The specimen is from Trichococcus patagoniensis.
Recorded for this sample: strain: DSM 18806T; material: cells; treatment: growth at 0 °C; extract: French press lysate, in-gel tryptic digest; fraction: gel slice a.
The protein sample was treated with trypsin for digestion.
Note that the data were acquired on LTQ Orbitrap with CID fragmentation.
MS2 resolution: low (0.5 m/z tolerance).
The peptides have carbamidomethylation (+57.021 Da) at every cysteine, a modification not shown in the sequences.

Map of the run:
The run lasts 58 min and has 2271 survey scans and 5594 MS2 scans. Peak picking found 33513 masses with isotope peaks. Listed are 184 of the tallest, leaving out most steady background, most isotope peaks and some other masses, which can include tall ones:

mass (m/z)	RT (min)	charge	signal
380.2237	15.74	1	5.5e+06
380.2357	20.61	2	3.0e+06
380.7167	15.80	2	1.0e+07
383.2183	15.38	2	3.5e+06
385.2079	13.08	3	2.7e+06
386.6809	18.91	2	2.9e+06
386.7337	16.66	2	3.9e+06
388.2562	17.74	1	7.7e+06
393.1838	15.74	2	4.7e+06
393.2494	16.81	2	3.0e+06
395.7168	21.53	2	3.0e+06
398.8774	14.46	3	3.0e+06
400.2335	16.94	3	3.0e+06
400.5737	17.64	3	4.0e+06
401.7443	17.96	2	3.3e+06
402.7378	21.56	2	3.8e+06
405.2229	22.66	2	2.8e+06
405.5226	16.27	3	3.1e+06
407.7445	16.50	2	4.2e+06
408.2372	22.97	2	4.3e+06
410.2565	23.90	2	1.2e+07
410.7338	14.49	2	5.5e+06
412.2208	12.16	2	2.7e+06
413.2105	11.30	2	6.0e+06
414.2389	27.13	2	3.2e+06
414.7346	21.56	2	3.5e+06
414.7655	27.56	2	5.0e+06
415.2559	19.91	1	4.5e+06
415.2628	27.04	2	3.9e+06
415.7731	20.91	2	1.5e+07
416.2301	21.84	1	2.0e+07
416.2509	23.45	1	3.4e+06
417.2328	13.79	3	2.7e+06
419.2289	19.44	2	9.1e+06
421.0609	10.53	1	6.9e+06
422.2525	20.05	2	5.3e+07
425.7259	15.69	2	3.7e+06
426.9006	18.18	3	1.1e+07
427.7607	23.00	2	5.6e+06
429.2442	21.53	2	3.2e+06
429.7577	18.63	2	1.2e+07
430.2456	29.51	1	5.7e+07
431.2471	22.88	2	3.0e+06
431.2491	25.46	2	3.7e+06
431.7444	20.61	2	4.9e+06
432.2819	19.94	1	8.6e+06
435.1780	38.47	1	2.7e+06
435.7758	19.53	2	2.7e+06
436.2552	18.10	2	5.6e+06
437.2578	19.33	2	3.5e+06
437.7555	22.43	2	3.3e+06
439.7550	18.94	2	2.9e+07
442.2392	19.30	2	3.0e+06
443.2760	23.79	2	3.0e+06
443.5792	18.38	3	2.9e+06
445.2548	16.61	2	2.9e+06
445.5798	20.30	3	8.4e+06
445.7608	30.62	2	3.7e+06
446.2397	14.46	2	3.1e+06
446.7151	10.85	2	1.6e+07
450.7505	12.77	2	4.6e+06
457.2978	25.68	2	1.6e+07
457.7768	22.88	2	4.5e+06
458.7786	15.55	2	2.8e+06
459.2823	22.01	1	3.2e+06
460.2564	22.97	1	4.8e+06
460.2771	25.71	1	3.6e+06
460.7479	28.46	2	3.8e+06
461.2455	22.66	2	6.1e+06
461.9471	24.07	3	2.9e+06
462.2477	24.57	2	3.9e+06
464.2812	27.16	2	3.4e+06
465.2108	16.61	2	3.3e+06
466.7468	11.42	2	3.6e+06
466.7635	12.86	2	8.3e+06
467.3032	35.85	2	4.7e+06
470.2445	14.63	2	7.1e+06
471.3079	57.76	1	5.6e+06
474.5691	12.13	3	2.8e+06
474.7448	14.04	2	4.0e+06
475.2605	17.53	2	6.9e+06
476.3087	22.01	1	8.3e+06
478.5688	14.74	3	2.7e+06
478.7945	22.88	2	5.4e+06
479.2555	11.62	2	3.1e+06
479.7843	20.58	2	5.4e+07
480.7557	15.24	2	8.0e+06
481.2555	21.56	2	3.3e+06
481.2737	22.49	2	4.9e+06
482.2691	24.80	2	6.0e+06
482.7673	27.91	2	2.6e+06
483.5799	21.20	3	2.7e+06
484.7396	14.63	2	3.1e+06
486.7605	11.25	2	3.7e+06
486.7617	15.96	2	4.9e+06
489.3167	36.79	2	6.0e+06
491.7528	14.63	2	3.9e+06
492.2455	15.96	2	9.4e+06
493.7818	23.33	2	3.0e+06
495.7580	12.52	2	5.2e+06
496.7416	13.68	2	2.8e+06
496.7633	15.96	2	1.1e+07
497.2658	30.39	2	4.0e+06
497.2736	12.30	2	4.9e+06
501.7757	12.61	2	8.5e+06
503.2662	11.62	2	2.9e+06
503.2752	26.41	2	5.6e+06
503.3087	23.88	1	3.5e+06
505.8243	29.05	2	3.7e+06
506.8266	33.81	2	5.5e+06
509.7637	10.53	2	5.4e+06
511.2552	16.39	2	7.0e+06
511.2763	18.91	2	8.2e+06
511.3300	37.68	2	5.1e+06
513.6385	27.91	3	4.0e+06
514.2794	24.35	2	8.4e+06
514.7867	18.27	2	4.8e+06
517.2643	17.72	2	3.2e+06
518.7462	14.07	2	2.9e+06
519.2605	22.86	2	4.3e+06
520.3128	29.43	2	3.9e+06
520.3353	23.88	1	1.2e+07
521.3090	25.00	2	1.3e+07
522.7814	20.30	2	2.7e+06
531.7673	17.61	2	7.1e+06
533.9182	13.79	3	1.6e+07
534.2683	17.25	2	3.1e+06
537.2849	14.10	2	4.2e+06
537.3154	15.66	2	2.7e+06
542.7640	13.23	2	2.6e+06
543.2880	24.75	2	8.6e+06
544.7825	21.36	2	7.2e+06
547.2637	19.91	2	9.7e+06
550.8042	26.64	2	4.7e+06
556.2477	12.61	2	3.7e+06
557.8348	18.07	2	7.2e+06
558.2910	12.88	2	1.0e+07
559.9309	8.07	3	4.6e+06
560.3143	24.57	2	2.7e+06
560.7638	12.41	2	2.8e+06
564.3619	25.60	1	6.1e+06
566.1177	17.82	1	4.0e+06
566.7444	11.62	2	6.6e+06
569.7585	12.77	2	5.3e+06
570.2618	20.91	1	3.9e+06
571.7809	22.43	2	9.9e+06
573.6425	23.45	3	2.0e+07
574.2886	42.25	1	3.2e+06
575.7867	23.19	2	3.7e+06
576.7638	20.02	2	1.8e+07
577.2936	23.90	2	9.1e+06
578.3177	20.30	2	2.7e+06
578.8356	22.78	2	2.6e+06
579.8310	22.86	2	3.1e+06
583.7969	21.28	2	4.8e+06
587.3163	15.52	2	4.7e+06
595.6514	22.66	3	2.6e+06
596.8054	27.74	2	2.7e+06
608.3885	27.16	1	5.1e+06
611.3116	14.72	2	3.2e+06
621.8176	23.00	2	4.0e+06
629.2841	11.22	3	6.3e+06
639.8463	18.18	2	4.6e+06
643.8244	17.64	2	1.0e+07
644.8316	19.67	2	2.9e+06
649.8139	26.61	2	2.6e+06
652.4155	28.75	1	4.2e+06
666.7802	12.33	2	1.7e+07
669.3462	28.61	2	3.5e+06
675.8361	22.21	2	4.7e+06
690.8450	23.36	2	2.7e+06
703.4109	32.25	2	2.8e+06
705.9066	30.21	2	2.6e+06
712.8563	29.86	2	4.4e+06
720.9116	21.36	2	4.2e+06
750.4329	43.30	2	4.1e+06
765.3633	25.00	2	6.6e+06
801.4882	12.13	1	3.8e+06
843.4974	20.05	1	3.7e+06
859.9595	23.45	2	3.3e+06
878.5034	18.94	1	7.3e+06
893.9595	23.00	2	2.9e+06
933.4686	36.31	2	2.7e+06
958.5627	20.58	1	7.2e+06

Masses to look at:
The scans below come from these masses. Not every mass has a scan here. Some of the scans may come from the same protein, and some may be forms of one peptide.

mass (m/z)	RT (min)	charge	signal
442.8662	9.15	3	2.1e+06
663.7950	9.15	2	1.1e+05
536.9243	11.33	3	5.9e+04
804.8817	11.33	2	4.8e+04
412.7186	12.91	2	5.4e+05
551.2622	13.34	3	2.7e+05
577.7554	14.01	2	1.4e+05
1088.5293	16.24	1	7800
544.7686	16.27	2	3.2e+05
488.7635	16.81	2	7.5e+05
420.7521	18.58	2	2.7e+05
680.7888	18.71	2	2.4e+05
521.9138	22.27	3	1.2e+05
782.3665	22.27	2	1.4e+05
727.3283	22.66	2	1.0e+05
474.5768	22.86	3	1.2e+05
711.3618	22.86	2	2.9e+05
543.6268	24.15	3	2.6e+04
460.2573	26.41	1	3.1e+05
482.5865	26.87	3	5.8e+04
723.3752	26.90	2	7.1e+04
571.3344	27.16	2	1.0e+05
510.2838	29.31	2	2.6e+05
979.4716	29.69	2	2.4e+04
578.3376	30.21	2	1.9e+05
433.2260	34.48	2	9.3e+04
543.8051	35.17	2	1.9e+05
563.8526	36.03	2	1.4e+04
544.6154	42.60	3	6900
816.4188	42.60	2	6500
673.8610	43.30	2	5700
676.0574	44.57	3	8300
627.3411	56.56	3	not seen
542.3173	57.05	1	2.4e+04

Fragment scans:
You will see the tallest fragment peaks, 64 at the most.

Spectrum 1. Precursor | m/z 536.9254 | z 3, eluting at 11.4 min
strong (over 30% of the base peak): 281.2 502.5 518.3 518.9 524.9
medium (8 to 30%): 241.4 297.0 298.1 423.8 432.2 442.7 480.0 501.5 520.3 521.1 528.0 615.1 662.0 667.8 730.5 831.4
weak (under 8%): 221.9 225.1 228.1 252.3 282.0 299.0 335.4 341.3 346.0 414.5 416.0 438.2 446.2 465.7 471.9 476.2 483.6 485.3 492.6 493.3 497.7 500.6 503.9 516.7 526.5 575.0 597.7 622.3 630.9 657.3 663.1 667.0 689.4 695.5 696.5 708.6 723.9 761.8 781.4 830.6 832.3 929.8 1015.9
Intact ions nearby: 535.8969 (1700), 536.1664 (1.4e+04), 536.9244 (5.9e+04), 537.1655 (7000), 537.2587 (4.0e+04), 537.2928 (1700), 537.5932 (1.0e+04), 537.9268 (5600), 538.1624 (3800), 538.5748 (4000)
Best candidate: VVM[+15.9949]TGSASDNENLQK - high, 90%
Interpreted peaks: 346.0 -> b3 | 432.2 -> b9(2+) | 503.9 -> b5 | 662.0 -> b7 | 667.8 -> b13(2+)

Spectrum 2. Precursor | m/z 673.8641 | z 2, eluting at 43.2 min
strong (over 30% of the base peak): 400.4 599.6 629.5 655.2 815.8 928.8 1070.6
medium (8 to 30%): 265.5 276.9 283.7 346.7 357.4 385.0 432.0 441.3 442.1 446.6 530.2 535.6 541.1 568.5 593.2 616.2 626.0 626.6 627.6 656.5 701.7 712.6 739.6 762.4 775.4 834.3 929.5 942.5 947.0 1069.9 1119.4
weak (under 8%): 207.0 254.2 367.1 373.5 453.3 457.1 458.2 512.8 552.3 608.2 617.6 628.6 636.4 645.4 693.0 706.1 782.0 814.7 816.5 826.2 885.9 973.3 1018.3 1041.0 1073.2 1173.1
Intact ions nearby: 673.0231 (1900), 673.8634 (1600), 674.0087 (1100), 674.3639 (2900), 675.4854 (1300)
Best candidate: EM[+15.9949]PFSLLIPAGR - high, 90%
Interpreted peaks: 400.4 -> y4 | 608.2 -> b5 | 626.6 -> y6 | 739.6 -> y7 | 816.5 -> b7-H2O | 834.3 -> b7 | 1070.6 -> y10

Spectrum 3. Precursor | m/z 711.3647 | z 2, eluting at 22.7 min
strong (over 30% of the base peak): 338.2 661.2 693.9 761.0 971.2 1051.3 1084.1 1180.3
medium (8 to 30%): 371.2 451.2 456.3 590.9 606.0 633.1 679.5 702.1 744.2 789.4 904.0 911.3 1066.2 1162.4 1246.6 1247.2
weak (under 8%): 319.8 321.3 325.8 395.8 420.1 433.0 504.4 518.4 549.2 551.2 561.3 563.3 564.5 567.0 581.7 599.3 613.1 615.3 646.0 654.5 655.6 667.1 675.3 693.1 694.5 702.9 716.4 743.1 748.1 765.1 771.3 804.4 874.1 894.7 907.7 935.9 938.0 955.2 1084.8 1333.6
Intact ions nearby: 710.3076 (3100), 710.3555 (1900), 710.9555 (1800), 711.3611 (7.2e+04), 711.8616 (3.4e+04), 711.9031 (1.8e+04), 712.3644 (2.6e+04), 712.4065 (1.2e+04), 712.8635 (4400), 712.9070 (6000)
Best candidate: IQEM[+15.9949]DQPIIYR - very high, 99%
Interpreted peaks: 338.2 -> y2 | 371.2 -> b3 | 433.0 -> y3-H2O | 451.2 -> y3 | 590.9 -> y9(2+) | 633.1 -> b5 | 661.2 -> y5 | 702.1 -> parent-H2O(2+) | 743.1 -> b6-H2O | 744.2 -> b6-NH3 | 761.0 -> b6 | 771.3 -> y6-H2O | 789.4 -> y6 | 971.2 -> b8 | 1051.3 -> y8 | 1066.2 -> b9-H2O | 1084.1 -> b9 | 1162.4 -> y9-H2O | 1180.3 -> y9

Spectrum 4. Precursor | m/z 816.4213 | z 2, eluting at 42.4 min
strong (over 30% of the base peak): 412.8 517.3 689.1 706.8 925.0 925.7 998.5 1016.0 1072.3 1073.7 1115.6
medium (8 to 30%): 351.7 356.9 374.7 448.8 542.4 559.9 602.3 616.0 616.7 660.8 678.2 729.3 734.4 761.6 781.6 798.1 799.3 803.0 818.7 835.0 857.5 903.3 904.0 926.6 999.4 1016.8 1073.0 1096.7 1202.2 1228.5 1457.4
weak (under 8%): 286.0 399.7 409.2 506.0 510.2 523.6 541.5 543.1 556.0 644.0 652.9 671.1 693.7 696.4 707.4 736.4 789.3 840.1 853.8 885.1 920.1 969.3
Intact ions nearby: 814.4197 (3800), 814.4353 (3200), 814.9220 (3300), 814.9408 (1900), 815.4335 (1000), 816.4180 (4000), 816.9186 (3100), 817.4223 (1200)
Best candidate: EGDEEFPVLVITQR - very high, 99%
Interpreted peaks: 286.0 -> y2-NH3 | 517.3 -> y4 | 543.1 -> b5-NH3 | 559.9 -> b5 | 689.1 -> b6-H2O | 729.3 -> y6 | 885.1 -> b8-H2O | 903.3 -> b8 | 925.7 -> y8 | 926.6 -> y8 13C | 1072.3 -> y9 | 1115.6 -> b10 | 1228.5 -> b11 | 1457.4 -> b13

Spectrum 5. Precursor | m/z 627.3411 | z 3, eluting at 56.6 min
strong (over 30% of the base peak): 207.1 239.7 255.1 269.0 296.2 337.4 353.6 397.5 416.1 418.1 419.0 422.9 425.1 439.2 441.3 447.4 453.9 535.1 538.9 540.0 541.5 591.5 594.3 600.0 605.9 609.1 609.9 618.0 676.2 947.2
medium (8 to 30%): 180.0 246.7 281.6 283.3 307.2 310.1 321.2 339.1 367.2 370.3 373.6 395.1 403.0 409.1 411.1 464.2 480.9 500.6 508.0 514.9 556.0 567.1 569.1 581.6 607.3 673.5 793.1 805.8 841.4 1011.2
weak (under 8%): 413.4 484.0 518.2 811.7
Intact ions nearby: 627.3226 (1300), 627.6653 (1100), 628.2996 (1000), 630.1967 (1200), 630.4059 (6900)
Best candidate: no confident match

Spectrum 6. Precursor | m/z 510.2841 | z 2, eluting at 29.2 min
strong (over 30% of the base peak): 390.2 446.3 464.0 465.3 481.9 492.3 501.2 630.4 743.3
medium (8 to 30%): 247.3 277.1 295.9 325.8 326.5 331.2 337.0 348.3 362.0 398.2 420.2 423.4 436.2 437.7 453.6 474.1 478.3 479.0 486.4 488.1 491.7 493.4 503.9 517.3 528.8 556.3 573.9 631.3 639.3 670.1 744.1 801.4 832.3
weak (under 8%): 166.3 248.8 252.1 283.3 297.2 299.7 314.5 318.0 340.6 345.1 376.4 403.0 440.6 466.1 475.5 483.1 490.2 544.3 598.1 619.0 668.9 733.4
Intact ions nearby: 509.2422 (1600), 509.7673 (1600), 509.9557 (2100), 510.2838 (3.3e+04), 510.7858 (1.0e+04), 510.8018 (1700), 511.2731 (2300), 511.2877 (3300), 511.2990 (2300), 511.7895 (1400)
Best candidate: M[+15.9949]EILAGLTR - high, 95%
Interpreted peaks: 277.1 -> b2 | 390.2 -> b3 | 446.3 -> y4 | 501.2 -> parent-H2O(2+) | 517.3 -> y5 | 556.3 -> b5-H2O | 630.4 -> y6 | 743.3 -> y7

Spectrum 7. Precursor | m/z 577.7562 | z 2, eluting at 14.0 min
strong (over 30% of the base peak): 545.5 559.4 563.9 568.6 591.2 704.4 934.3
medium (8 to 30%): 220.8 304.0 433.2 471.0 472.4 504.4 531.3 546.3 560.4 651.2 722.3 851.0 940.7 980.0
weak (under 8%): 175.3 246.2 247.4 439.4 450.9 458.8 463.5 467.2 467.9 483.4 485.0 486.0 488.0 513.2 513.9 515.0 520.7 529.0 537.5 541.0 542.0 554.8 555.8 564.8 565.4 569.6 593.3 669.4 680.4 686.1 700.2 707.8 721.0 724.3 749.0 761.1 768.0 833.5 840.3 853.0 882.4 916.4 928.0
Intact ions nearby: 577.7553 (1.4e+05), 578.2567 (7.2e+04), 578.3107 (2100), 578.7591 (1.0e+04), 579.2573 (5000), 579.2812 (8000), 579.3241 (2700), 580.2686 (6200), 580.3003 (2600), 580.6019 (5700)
Best candidate: GM[+31.9898]TELSAEER - high, 90%
Interpreted peaks: 220.8 -> b2 | 304.0 -> y2 or b3-H2O | 433.2 -> y3 | 450.9 -> b4 | 504.4 -> y4 | 546.3 -> b5-H2O | 563.9 -> b5 | 564.8 -> b5 13C | 568.6 -> parent-H2O(2+) | 591.2 -> y5 | 651.2 -> b6 | 704.4 -> y6 | 722.3 -> b7 | 916.4 -> y8-H2O | 934.3 -> y8

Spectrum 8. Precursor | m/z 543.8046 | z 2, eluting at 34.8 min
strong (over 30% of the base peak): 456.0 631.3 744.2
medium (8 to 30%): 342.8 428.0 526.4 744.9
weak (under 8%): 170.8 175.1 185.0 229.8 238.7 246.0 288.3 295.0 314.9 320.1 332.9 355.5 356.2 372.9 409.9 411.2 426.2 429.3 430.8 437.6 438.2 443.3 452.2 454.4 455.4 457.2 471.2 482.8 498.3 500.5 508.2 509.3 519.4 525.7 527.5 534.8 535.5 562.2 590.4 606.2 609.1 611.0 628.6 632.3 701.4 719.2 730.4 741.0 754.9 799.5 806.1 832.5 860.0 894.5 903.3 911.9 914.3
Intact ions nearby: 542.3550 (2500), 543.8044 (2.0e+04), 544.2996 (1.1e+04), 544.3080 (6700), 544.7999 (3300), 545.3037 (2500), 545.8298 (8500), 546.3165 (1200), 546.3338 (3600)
Best candidate: N[+0.9840]GGILPM[+15.9949]VIR - very high, 99%
Interpreted peaks: 229.8 -> b3 | 314.9 -> a4 | 342.8 -> b4 | 428.0 -> a5 | 456.0 -> b5 | 457.2 -> b5 13C | 631.3 -> y5 | 632.3 -> y5 13C | 744.2 -> y6 | 914.3 -> y8

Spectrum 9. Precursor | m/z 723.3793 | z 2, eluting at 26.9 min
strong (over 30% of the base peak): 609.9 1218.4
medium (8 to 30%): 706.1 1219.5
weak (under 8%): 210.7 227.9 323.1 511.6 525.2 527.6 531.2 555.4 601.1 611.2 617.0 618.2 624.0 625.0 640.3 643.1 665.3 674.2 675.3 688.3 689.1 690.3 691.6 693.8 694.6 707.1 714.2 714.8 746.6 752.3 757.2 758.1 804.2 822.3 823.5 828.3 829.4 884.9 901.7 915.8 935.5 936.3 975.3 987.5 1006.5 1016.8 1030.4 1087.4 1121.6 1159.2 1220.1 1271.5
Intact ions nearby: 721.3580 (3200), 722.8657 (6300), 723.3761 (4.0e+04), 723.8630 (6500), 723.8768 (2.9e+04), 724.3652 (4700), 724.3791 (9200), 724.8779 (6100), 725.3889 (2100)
Best candidate: VQPDAIQYDLQR - very high, 99%
Interpreted peaks: 227.9 -> b2 | 531.2 -> y4 | 609.9 -> y10(2+) | 822.3 -> y6 | 823.5 -> y6 13C | 935.5 -> y7 | 1006.5 -> y8 | 1030.4 -> b9 | 1218.4 -> y10 | 1219.5 -> y10 13C

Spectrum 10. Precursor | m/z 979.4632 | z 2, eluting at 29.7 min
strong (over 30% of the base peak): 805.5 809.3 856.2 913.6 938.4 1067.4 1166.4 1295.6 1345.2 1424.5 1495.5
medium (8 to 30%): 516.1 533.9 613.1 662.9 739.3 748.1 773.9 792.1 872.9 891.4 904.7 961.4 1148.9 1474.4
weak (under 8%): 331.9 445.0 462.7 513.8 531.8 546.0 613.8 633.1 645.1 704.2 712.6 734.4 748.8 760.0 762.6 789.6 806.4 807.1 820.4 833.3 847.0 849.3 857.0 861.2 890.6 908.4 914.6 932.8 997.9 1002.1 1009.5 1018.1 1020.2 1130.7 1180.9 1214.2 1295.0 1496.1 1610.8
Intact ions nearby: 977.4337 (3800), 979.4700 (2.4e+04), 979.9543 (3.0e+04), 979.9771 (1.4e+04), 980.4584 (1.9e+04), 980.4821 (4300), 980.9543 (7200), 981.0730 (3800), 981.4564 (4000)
Best candidate: unassigned

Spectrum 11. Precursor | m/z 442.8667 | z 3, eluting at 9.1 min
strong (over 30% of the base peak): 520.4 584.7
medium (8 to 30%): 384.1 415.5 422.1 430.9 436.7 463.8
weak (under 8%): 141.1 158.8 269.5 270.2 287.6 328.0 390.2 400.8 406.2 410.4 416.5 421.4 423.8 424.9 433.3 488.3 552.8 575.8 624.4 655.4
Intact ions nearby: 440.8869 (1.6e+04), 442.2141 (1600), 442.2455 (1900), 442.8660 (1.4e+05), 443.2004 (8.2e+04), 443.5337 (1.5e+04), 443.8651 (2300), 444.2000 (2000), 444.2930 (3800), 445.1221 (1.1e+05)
Best candidate: GTELDRGM[+15.9949]M[+15.9949]ER - very high, 99%
Interpreted peaks: 158.8 -> b2 | 390.2 -> y9(3+) | 400.8 -> b4 | 406.2 -> y6(2+) | 423.8 -> y10(3+) | 436.7 -> parent-H2O(3+) | 463.8 -> y7(2+) | 520.4 -> y8(2+) | 575.8 -> y9-H2O(2+) | 584.7 -> y9(2+)

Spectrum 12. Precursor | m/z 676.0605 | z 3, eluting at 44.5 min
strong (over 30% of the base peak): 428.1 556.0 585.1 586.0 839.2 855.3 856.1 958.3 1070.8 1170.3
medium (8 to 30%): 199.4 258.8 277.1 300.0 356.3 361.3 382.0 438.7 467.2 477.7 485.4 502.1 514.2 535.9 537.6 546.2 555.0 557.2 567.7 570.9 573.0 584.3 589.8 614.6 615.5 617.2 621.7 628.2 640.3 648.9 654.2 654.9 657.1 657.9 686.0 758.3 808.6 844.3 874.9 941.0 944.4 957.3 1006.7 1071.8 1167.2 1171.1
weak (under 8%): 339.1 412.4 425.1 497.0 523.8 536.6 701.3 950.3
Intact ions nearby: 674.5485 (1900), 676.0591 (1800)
Best candidate: no reliable match

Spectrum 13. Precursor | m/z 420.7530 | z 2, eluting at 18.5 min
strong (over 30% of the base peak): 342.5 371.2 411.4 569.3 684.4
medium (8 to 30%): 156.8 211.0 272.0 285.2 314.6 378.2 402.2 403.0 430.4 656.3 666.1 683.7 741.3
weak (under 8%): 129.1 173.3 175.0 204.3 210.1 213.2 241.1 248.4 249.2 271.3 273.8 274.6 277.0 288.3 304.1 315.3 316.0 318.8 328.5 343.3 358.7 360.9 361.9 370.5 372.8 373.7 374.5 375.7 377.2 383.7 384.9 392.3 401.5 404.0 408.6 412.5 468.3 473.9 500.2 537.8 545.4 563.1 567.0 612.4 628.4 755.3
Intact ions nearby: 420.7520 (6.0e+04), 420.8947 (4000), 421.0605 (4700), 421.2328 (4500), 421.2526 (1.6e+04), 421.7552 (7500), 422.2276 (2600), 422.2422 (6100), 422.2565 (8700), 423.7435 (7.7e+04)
Best candidate: no reliable match

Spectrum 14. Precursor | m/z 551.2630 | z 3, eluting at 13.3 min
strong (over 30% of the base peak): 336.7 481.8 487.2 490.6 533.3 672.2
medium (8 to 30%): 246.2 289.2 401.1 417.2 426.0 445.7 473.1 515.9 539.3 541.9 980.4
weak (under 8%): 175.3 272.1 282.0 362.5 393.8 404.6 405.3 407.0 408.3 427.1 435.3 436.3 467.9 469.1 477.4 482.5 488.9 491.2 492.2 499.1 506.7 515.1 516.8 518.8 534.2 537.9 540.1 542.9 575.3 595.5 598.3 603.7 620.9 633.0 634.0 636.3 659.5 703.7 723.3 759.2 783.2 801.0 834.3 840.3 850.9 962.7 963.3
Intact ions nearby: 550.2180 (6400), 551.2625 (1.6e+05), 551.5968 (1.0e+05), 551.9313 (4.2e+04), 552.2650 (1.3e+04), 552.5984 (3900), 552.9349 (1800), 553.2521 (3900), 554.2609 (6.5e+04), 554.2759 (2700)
Best candidate: QDHQLTQEPEEAAR - very high, 99%
Interpreted peaks: 246.2 -> y2 | 336.7 -> y6(2+) | 401.1 -> y7(2+) | 417.2 -> b7-H2O(2+) | 426.0 -> b7(2+) | 481.8 -> b8-H2O(2+) | 490.6 -> b8(2+) | 492.2 -> b4-NH3 | 515.9 -> y9(2+) | 539.3 -> b9(2+) | 575.3 -> y5 | 603.7 -> b10(2+) | 636.3 -> y11(2+) | 672.2 -> y6 | 703.7 -> b12(2+) | 723.3 -> b6 | 980.4 -> b8

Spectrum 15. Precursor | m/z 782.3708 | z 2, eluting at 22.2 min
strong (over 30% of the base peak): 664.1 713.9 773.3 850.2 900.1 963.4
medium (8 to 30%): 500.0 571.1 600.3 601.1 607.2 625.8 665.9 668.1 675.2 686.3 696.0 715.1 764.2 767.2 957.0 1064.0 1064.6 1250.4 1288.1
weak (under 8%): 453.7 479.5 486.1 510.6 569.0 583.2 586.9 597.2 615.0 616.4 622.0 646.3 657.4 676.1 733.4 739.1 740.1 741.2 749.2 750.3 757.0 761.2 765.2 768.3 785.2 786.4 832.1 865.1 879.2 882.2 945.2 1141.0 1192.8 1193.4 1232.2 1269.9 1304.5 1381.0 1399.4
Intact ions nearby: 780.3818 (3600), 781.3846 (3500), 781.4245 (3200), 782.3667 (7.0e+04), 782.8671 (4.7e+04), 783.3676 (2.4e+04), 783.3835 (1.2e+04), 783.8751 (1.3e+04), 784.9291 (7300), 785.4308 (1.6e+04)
Best candidate: VDVGETLADGPSM[+15.9949]EK - very high, 99%
Interpreted peaks: 500.0 -> b5 | 583.2 -> b6-H2O | 597.2 -> y11(2+) | 601.1 -> b6 | 607.2 -> y5 | 625.8 -> y12(2+) | 664.1 -> y6 | 675.2 -> y13(2+) | 686.3 -> a7 | 713.9 -> b7 | 715.1 -> b7 13C | 761.2 -> y7-H2O | 767.2 -> b8-H2O | 768.3 -> b8-H2O 13C | 773.3 -> parent-H2O(2+) | 785.2 -> b8 | 832.1 -> y8-H2O | 850.2 -> y8 | 882.2 -> b9-H2O | 900.1 -> b9 | 945.2 -> y9-H2O | 963.4 -> y9 | 1064.6 -> y10 | 1193.4 -> y11 | 1250.4 -> y12 | 1399.4 -> b14-H2O

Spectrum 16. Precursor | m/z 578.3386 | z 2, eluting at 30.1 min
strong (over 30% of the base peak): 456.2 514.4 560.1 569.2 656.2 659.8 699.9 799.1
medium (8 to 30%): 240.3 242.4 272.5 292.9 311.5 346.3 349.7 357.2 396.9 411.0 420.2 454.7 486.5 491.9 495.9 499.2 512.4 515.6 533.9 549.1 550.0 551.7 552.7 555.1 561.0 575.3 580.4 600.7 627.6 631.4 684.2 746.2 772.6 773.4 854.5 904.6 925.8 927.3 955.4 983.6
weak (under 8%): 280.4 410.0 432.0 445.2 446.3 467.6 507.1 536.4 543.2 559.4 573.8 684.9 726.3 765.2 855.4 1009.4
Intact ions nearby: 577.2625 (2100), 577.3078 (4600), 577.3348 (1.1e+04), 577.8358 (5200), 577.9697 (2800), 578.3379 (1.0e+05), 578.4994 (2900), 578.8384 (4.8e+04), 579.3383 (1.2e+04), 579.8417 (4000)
Best candidate: no reliable match

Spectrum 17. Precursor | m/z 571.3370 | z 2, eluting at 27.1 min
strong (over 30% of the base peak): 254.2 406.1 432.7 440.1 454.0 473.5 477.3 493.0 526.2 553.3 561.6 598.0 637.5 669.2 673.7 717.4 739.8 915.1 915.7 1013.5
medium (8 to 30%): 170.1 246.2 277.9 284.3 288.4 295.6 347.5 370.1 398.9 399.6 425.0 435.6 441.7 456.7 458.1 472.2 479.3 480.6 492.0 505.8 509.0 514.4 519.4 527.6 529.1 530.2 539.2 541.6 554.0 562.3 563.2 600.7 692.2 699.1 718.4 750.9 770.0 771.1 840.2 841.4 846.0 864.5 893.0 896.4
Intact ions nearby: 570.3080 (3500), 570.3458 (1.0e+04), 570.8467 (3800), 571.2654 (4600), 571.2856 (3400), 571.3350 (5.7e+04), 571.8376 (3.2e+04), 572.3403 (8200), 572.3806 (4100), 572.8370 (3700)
Best candidate: IILEEAAGVAR - very low, 35%; other - moderate, 65%
Interpreted peaks: 246.2 -> y2 | 473.5 -> y5 | 562.3 -> parent-H2O(2+) | 669.2 -> b6 | 673.7 -> y7 | 896.4 -> b9 | 915.7 -> y9

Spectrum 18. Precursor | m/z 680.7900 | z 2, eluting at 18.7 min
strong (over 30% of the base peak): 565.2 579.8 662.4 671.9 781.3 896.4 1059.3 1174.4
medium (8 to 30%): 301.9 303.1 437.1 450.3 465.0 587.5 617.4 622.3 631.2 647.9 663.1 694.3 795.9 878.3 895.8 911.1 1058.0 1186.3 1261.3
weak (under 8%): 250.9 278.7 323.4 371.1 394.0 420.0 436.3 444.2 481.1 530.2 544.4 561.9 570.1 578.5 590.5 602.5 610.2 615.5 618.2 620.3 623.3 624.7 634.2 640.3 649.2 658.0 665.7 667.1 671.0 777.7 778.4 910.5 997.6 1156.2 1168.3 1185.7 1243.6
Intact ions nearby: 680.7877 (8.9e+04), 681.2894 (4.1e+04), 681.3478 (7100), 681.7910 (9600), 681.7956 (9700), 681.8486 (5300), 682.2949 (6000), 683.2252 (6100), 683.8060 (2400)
Best candidate: VSDYDSEDFQR - very high, 99%
Interpreted peaks: 301.9 -> b3 | 303.1 -> y2 | 437.1 -> a4 | 450.3 -> y3 | 465.0 -> b4 | 530.2 -> y8(2+) | 565.2 -> y4 | 579.8 -> b5 | 587.5 -> y9(2+) | 622.3 -> y10-H2O(2+) | 631.2 -> y10(2+) | 649.2 -> b6-H2O | 667.1 -> b6 | 671.9 -> parent-H2O(2+) | 694.3 -> y5 | 781.3 -> y6 | 878.3 -> y7-H2O | 896.4 -> y7 | 911.1 -> b8 | 1059.3 -> y8 | 1156.2 -> y9-H2O | 1168.3 -> b10-H2O | 1174.4 -> y9 | 1186.3 -> b10 | 1261.3 -> y10

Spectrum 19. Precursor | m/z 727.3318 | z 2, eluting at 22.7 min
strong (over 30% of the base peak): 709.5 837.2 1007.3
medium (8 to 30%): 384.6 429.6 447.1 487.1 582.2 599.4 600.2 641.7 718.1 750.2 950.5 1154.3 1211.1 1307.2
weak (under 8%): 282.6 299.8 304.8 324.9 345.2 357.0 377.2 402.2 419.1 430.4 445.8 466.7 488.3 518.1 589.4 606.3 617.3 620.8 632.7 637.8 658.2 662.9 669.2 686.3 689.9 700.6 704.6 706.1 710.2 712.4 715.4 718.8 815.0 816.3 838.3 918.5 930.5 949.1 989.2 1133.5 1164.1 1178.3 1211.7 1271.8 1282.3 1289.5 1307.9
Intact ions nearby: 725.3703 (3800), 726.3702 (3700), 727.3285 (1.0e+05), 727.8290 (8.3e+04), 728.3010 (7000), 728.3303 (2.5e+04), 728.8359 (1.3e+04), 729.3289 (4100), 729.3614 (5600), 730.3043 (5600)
Best candidate: GNAGFGLSEDETEK - very high, 99%
Interpreted peaks: 377.2 -> y3 | 447.1 -> b5 | 487.1 -> b6-NH3 | 599.4 -> b7-H2O | 600.2 -> b7-NH3 | 606.3 -> y11(2+) | 617.3 -> b7 | 641.7 -> y12(2+) | 686.3 -> b8-H2O | 718.1 -> parent-H2O(2+) | 750.2 -> y6 | 837.2 -> y7 | 838.3 -> y7 13C | 950.5 -> y8 | 1007.3 -> y9 | 1154.3 -> y10 | 1178.3 -> b12 | 1289.5 -> b13-H2O | 1307.2 -> b13

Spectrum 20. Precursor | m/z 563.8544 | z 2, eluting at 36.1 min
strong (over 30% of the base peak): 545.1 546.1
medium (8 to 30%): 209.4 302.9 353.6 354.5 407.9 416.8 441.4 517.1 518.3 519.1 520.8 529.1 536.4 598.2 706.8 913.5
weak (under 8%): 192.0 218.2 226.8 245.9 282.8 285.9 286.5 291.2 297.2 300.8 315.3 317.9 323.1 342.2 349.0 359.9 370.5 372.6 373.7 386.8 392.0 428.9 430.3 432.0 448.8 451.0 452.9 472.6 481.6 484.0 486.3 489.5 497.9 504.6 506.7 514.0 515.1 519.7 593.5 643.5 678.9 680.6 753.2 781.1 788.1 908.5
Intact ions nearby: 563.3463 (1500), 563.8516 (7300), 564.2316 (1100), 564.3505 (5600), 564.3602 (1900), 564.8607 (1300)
Best candidate: not identified

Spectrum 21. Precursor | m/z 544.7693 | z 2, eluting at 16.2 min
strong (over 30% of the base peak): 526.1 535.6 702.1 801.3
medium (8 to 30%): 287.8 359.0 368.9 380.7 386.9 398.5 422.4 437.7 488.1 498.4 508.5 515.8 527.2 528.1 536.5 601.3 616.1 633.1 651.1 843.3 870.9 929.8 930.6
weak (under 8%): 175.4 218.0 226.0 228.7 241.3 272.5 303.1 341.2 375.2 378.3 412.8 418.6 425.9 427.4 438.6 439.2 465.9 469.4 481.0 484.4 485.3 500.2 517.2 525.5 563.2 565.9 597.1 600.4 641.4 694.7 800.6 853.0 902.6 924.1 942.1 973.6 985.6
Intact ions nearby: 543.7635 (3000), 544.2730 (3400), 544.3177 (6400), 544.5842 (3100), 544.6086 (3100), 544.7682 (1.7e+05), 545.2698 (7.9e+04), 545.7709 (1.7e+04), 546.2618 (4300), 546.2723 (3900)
Best candidate: TGEVTYGYAK - very high, 99%
Interpreted peaks: 218.0 -> y2 | 287.8 -> b3 | 359.0 -> a4 | 368.9 -> b4-H2O | 386.9 -> b4 | 488.1 -> b5 | 535.6 -> parent-H2O(2+) | 601.3 -> y5 | 633.1 -> b6-H2O | 651.1 -> b6 | 702.1 -> y6 | 801.3 -> y7 | 924.1 -> b9-H2O

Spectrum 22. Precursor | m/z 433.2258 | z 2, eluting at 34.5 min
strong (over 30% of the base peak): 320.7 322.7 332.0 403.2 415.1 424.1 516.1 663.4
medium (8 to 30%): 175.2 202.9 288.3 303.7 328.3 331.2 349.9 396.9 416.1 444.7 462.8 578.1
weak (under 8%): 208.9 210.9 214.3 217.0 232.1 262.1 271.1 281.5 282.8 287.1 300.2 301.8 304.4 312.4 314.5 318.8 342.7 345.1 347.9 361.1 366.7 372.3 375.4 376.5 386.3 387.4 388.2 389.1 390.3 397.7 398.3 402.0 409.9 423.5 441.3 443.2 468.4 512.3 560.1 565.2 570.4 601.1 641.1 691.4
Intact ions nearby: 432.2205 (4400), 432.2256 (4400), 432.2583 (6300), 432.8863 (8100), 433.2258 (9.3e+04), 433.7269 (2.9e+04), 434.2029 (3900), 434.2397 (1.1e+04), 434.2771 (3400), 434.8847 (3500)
Best candidate: DSFLDIR - very high, 98%
Interpreted peaks: 175.2 -> y1 | 202.9 -> b2 | 271.1 -> y2-NH3 | 288.3 -> y2 | 332.0 -> b3-H2O or y5(2+) | 349.9 -> b3 | 403.2 -> y3 | 424.1 -> parent-H2O(2+) | 516.1 -> y4 | 560.1 -> b5-H2O | 578.1 -> b5 | 663.4 -> y5 | 691.4 -> b6

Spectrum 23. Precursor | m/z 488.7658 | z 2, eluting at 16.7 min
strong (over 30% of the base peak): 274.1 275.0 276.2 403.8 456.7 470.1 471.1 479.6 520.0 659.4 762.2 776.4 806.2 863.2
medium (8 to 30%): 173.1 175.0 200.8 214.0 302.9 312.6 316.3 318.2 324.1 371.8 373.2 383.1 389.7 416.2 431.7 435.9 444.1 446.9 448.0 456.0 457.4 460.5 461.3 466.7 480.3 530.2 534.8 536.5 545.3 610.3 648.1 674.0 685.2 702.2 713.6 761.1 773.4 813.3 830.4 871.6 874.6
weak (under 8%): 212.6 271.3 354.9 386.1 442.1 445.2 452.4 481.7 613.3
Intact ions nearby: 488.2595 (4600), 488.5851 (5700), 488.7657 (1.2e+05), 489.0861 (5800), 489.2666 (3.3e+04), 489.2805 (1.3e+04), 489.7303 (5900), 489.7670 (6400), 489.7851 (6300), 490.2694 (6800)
Best candidate: SIYRPGVGQ - very high, 98%
Interpreted peaks: 200.8 -> b2 | 302.9 -> y3 | 456.7 -> y5 | 479.6 -> parent-H2O(2+) | 520.0 -> b4 | 613.3 -> y6 | 773.4 -> b7 | 776.4 -> y7 | 813.3 -> b8-NH3 | 830.4 -> b8

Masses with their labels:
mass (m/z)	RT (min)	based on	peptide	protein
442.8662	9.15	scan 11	GTELDRGM[+15.9949]M[+15.9949]ER	rpoB
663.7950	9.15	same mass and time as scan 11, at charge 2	GTELDRGM[+15.9949]M[+15.9949]ER	rpoB
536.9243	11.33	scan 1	VVM[+15.9949]TGSASDNENLQK	Type I restriction enzyme endonuclease subunit (A0A2T5IL25)
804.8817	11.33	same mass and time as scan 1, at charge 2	VVM[+15.9949]TGSASDNENLQK	Type I restriction enzyme endonuclease subunit (A0A2T5IL25)
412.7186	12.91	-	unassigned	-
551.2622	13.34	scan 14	QDHQLTQEPEEAAR	smc
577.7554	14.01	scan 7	GM[+31.9898]TELSAEER	rpoB
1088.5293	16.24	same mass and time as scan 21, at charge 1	TGEVTYGYAK	Type I restriction enzyme endonuclease subunit (A0A2T5IL25)
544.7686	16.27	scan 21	TGEVTYGYAK	Type I restriction enzyme endonuclease subunit (A0A2T5IL25)
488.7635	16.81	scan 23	SIYRPGVGQ	NADH:ubiquinone reductase (non-electrogenic) (A0A2T5IJB6)
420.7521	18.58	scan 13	unassigned	-
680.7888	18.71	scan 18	VSDYDSEDFQR	SNF2 family DNA or RNA helicase (A0A2T5IKA2)
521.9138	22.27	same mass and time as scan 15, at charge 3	VDVGETLADGPSM[+15.9949]EK	rpoB
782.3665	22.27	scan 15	VDVGETLADGPSM[+15.9949]EK	rpoB
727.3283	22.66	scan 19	GNAGFGLSEDETEK	Aconitate hydratase (A0A2T5IRD3)
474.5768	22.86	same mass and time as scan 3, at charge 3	IQEM[+15.9949]DQPIIYR	SNF2 family DNA or RNA helicase (A0A2T5IKA2)
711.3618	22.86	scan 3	IQEM[+15.9949]DQPIIYR	SNF2 family DNA or RNA helicase (A0A2T5IKA2)
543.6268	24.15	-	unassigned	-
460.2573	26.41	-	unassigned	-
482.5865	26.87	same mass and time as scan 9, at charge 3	VQPDAIQYDLQR	NADH:ubiquinone reductase (non-electrogenic) (A0A2T5IJB6)
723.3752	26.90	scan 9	VQPDAIQYDLQR	NADH:ubiquinone reductase (non-electrogenic) (A0A2T5IJB6)
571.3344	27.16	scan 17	IILEEAAGVAR (only a guess)	smc, if the peptide is right
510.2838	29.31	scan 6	M[+15.9949]EILAGLTR	SNF2 family DNA or RNA helicase (A0A2T5IKA2)
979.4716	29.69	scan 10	unassigned	-
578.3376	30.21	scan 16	unassigned	-
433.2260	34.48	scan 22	DSFLDIR	SNF2 family DNA or RNA helicase (A0A2T5IKA2)
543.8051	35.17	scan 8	N[+0.9840]GGILPM[+15.9949]VIR	Aconitate hydratase (A0A2T5IRD3)
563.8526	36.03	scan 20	unassigned	-
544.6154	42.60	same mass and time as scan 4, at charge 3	EGDEEFPVLVITQR	parC
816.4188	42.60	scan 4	EGDEEFPVLVITQR	parC
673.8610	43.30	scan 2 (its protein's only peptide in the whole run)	EM[+15.9949]PFSLLIPAGR	addA (rests on one peptide)
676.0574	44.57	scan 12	unassigned	-
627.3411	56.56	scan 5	unassigned	-
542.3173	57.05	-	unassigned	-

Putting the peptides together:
- Scans 1 and 21: 2 peptides of Type I restriction enzyme endonuclease subunit (C8U37_10870, A0A2T5IL25). These scans cover residues 453-462 and 626-640 of its 1082 residues.
- Scans 3, 6, 18 and 22: 4 peptides of SNF2 family DNA or RNA helicase (C8U37_10916, A0A2T5IKA2). These scans cover residues 201-211, 499-505, 860-870 and 873-881 of its 1074 residues.
- Scans 7, 11 and 15: 3 peptides of DNA-directed RNA polymerase subunit beta (rpoB, A0A2T5IJE2). These scans cover residues 312-322, 732-746 and 846-855 of its 1175 residues.
- Scans 8 and 19: 2 peptides of Aconitate hydratase (C8U37_101223, A0A2T5IRD3). These scans cover residues 404-417 and 887-896 of its 903 residues.
- Scans 9 and 23: 2 peptides of NADH:ubiquinone reductase (non-electrogenic) (C8U37_11119, A0A2T5IJB6). These scans cover residues 57-68 and 614-622 of its 622 residues.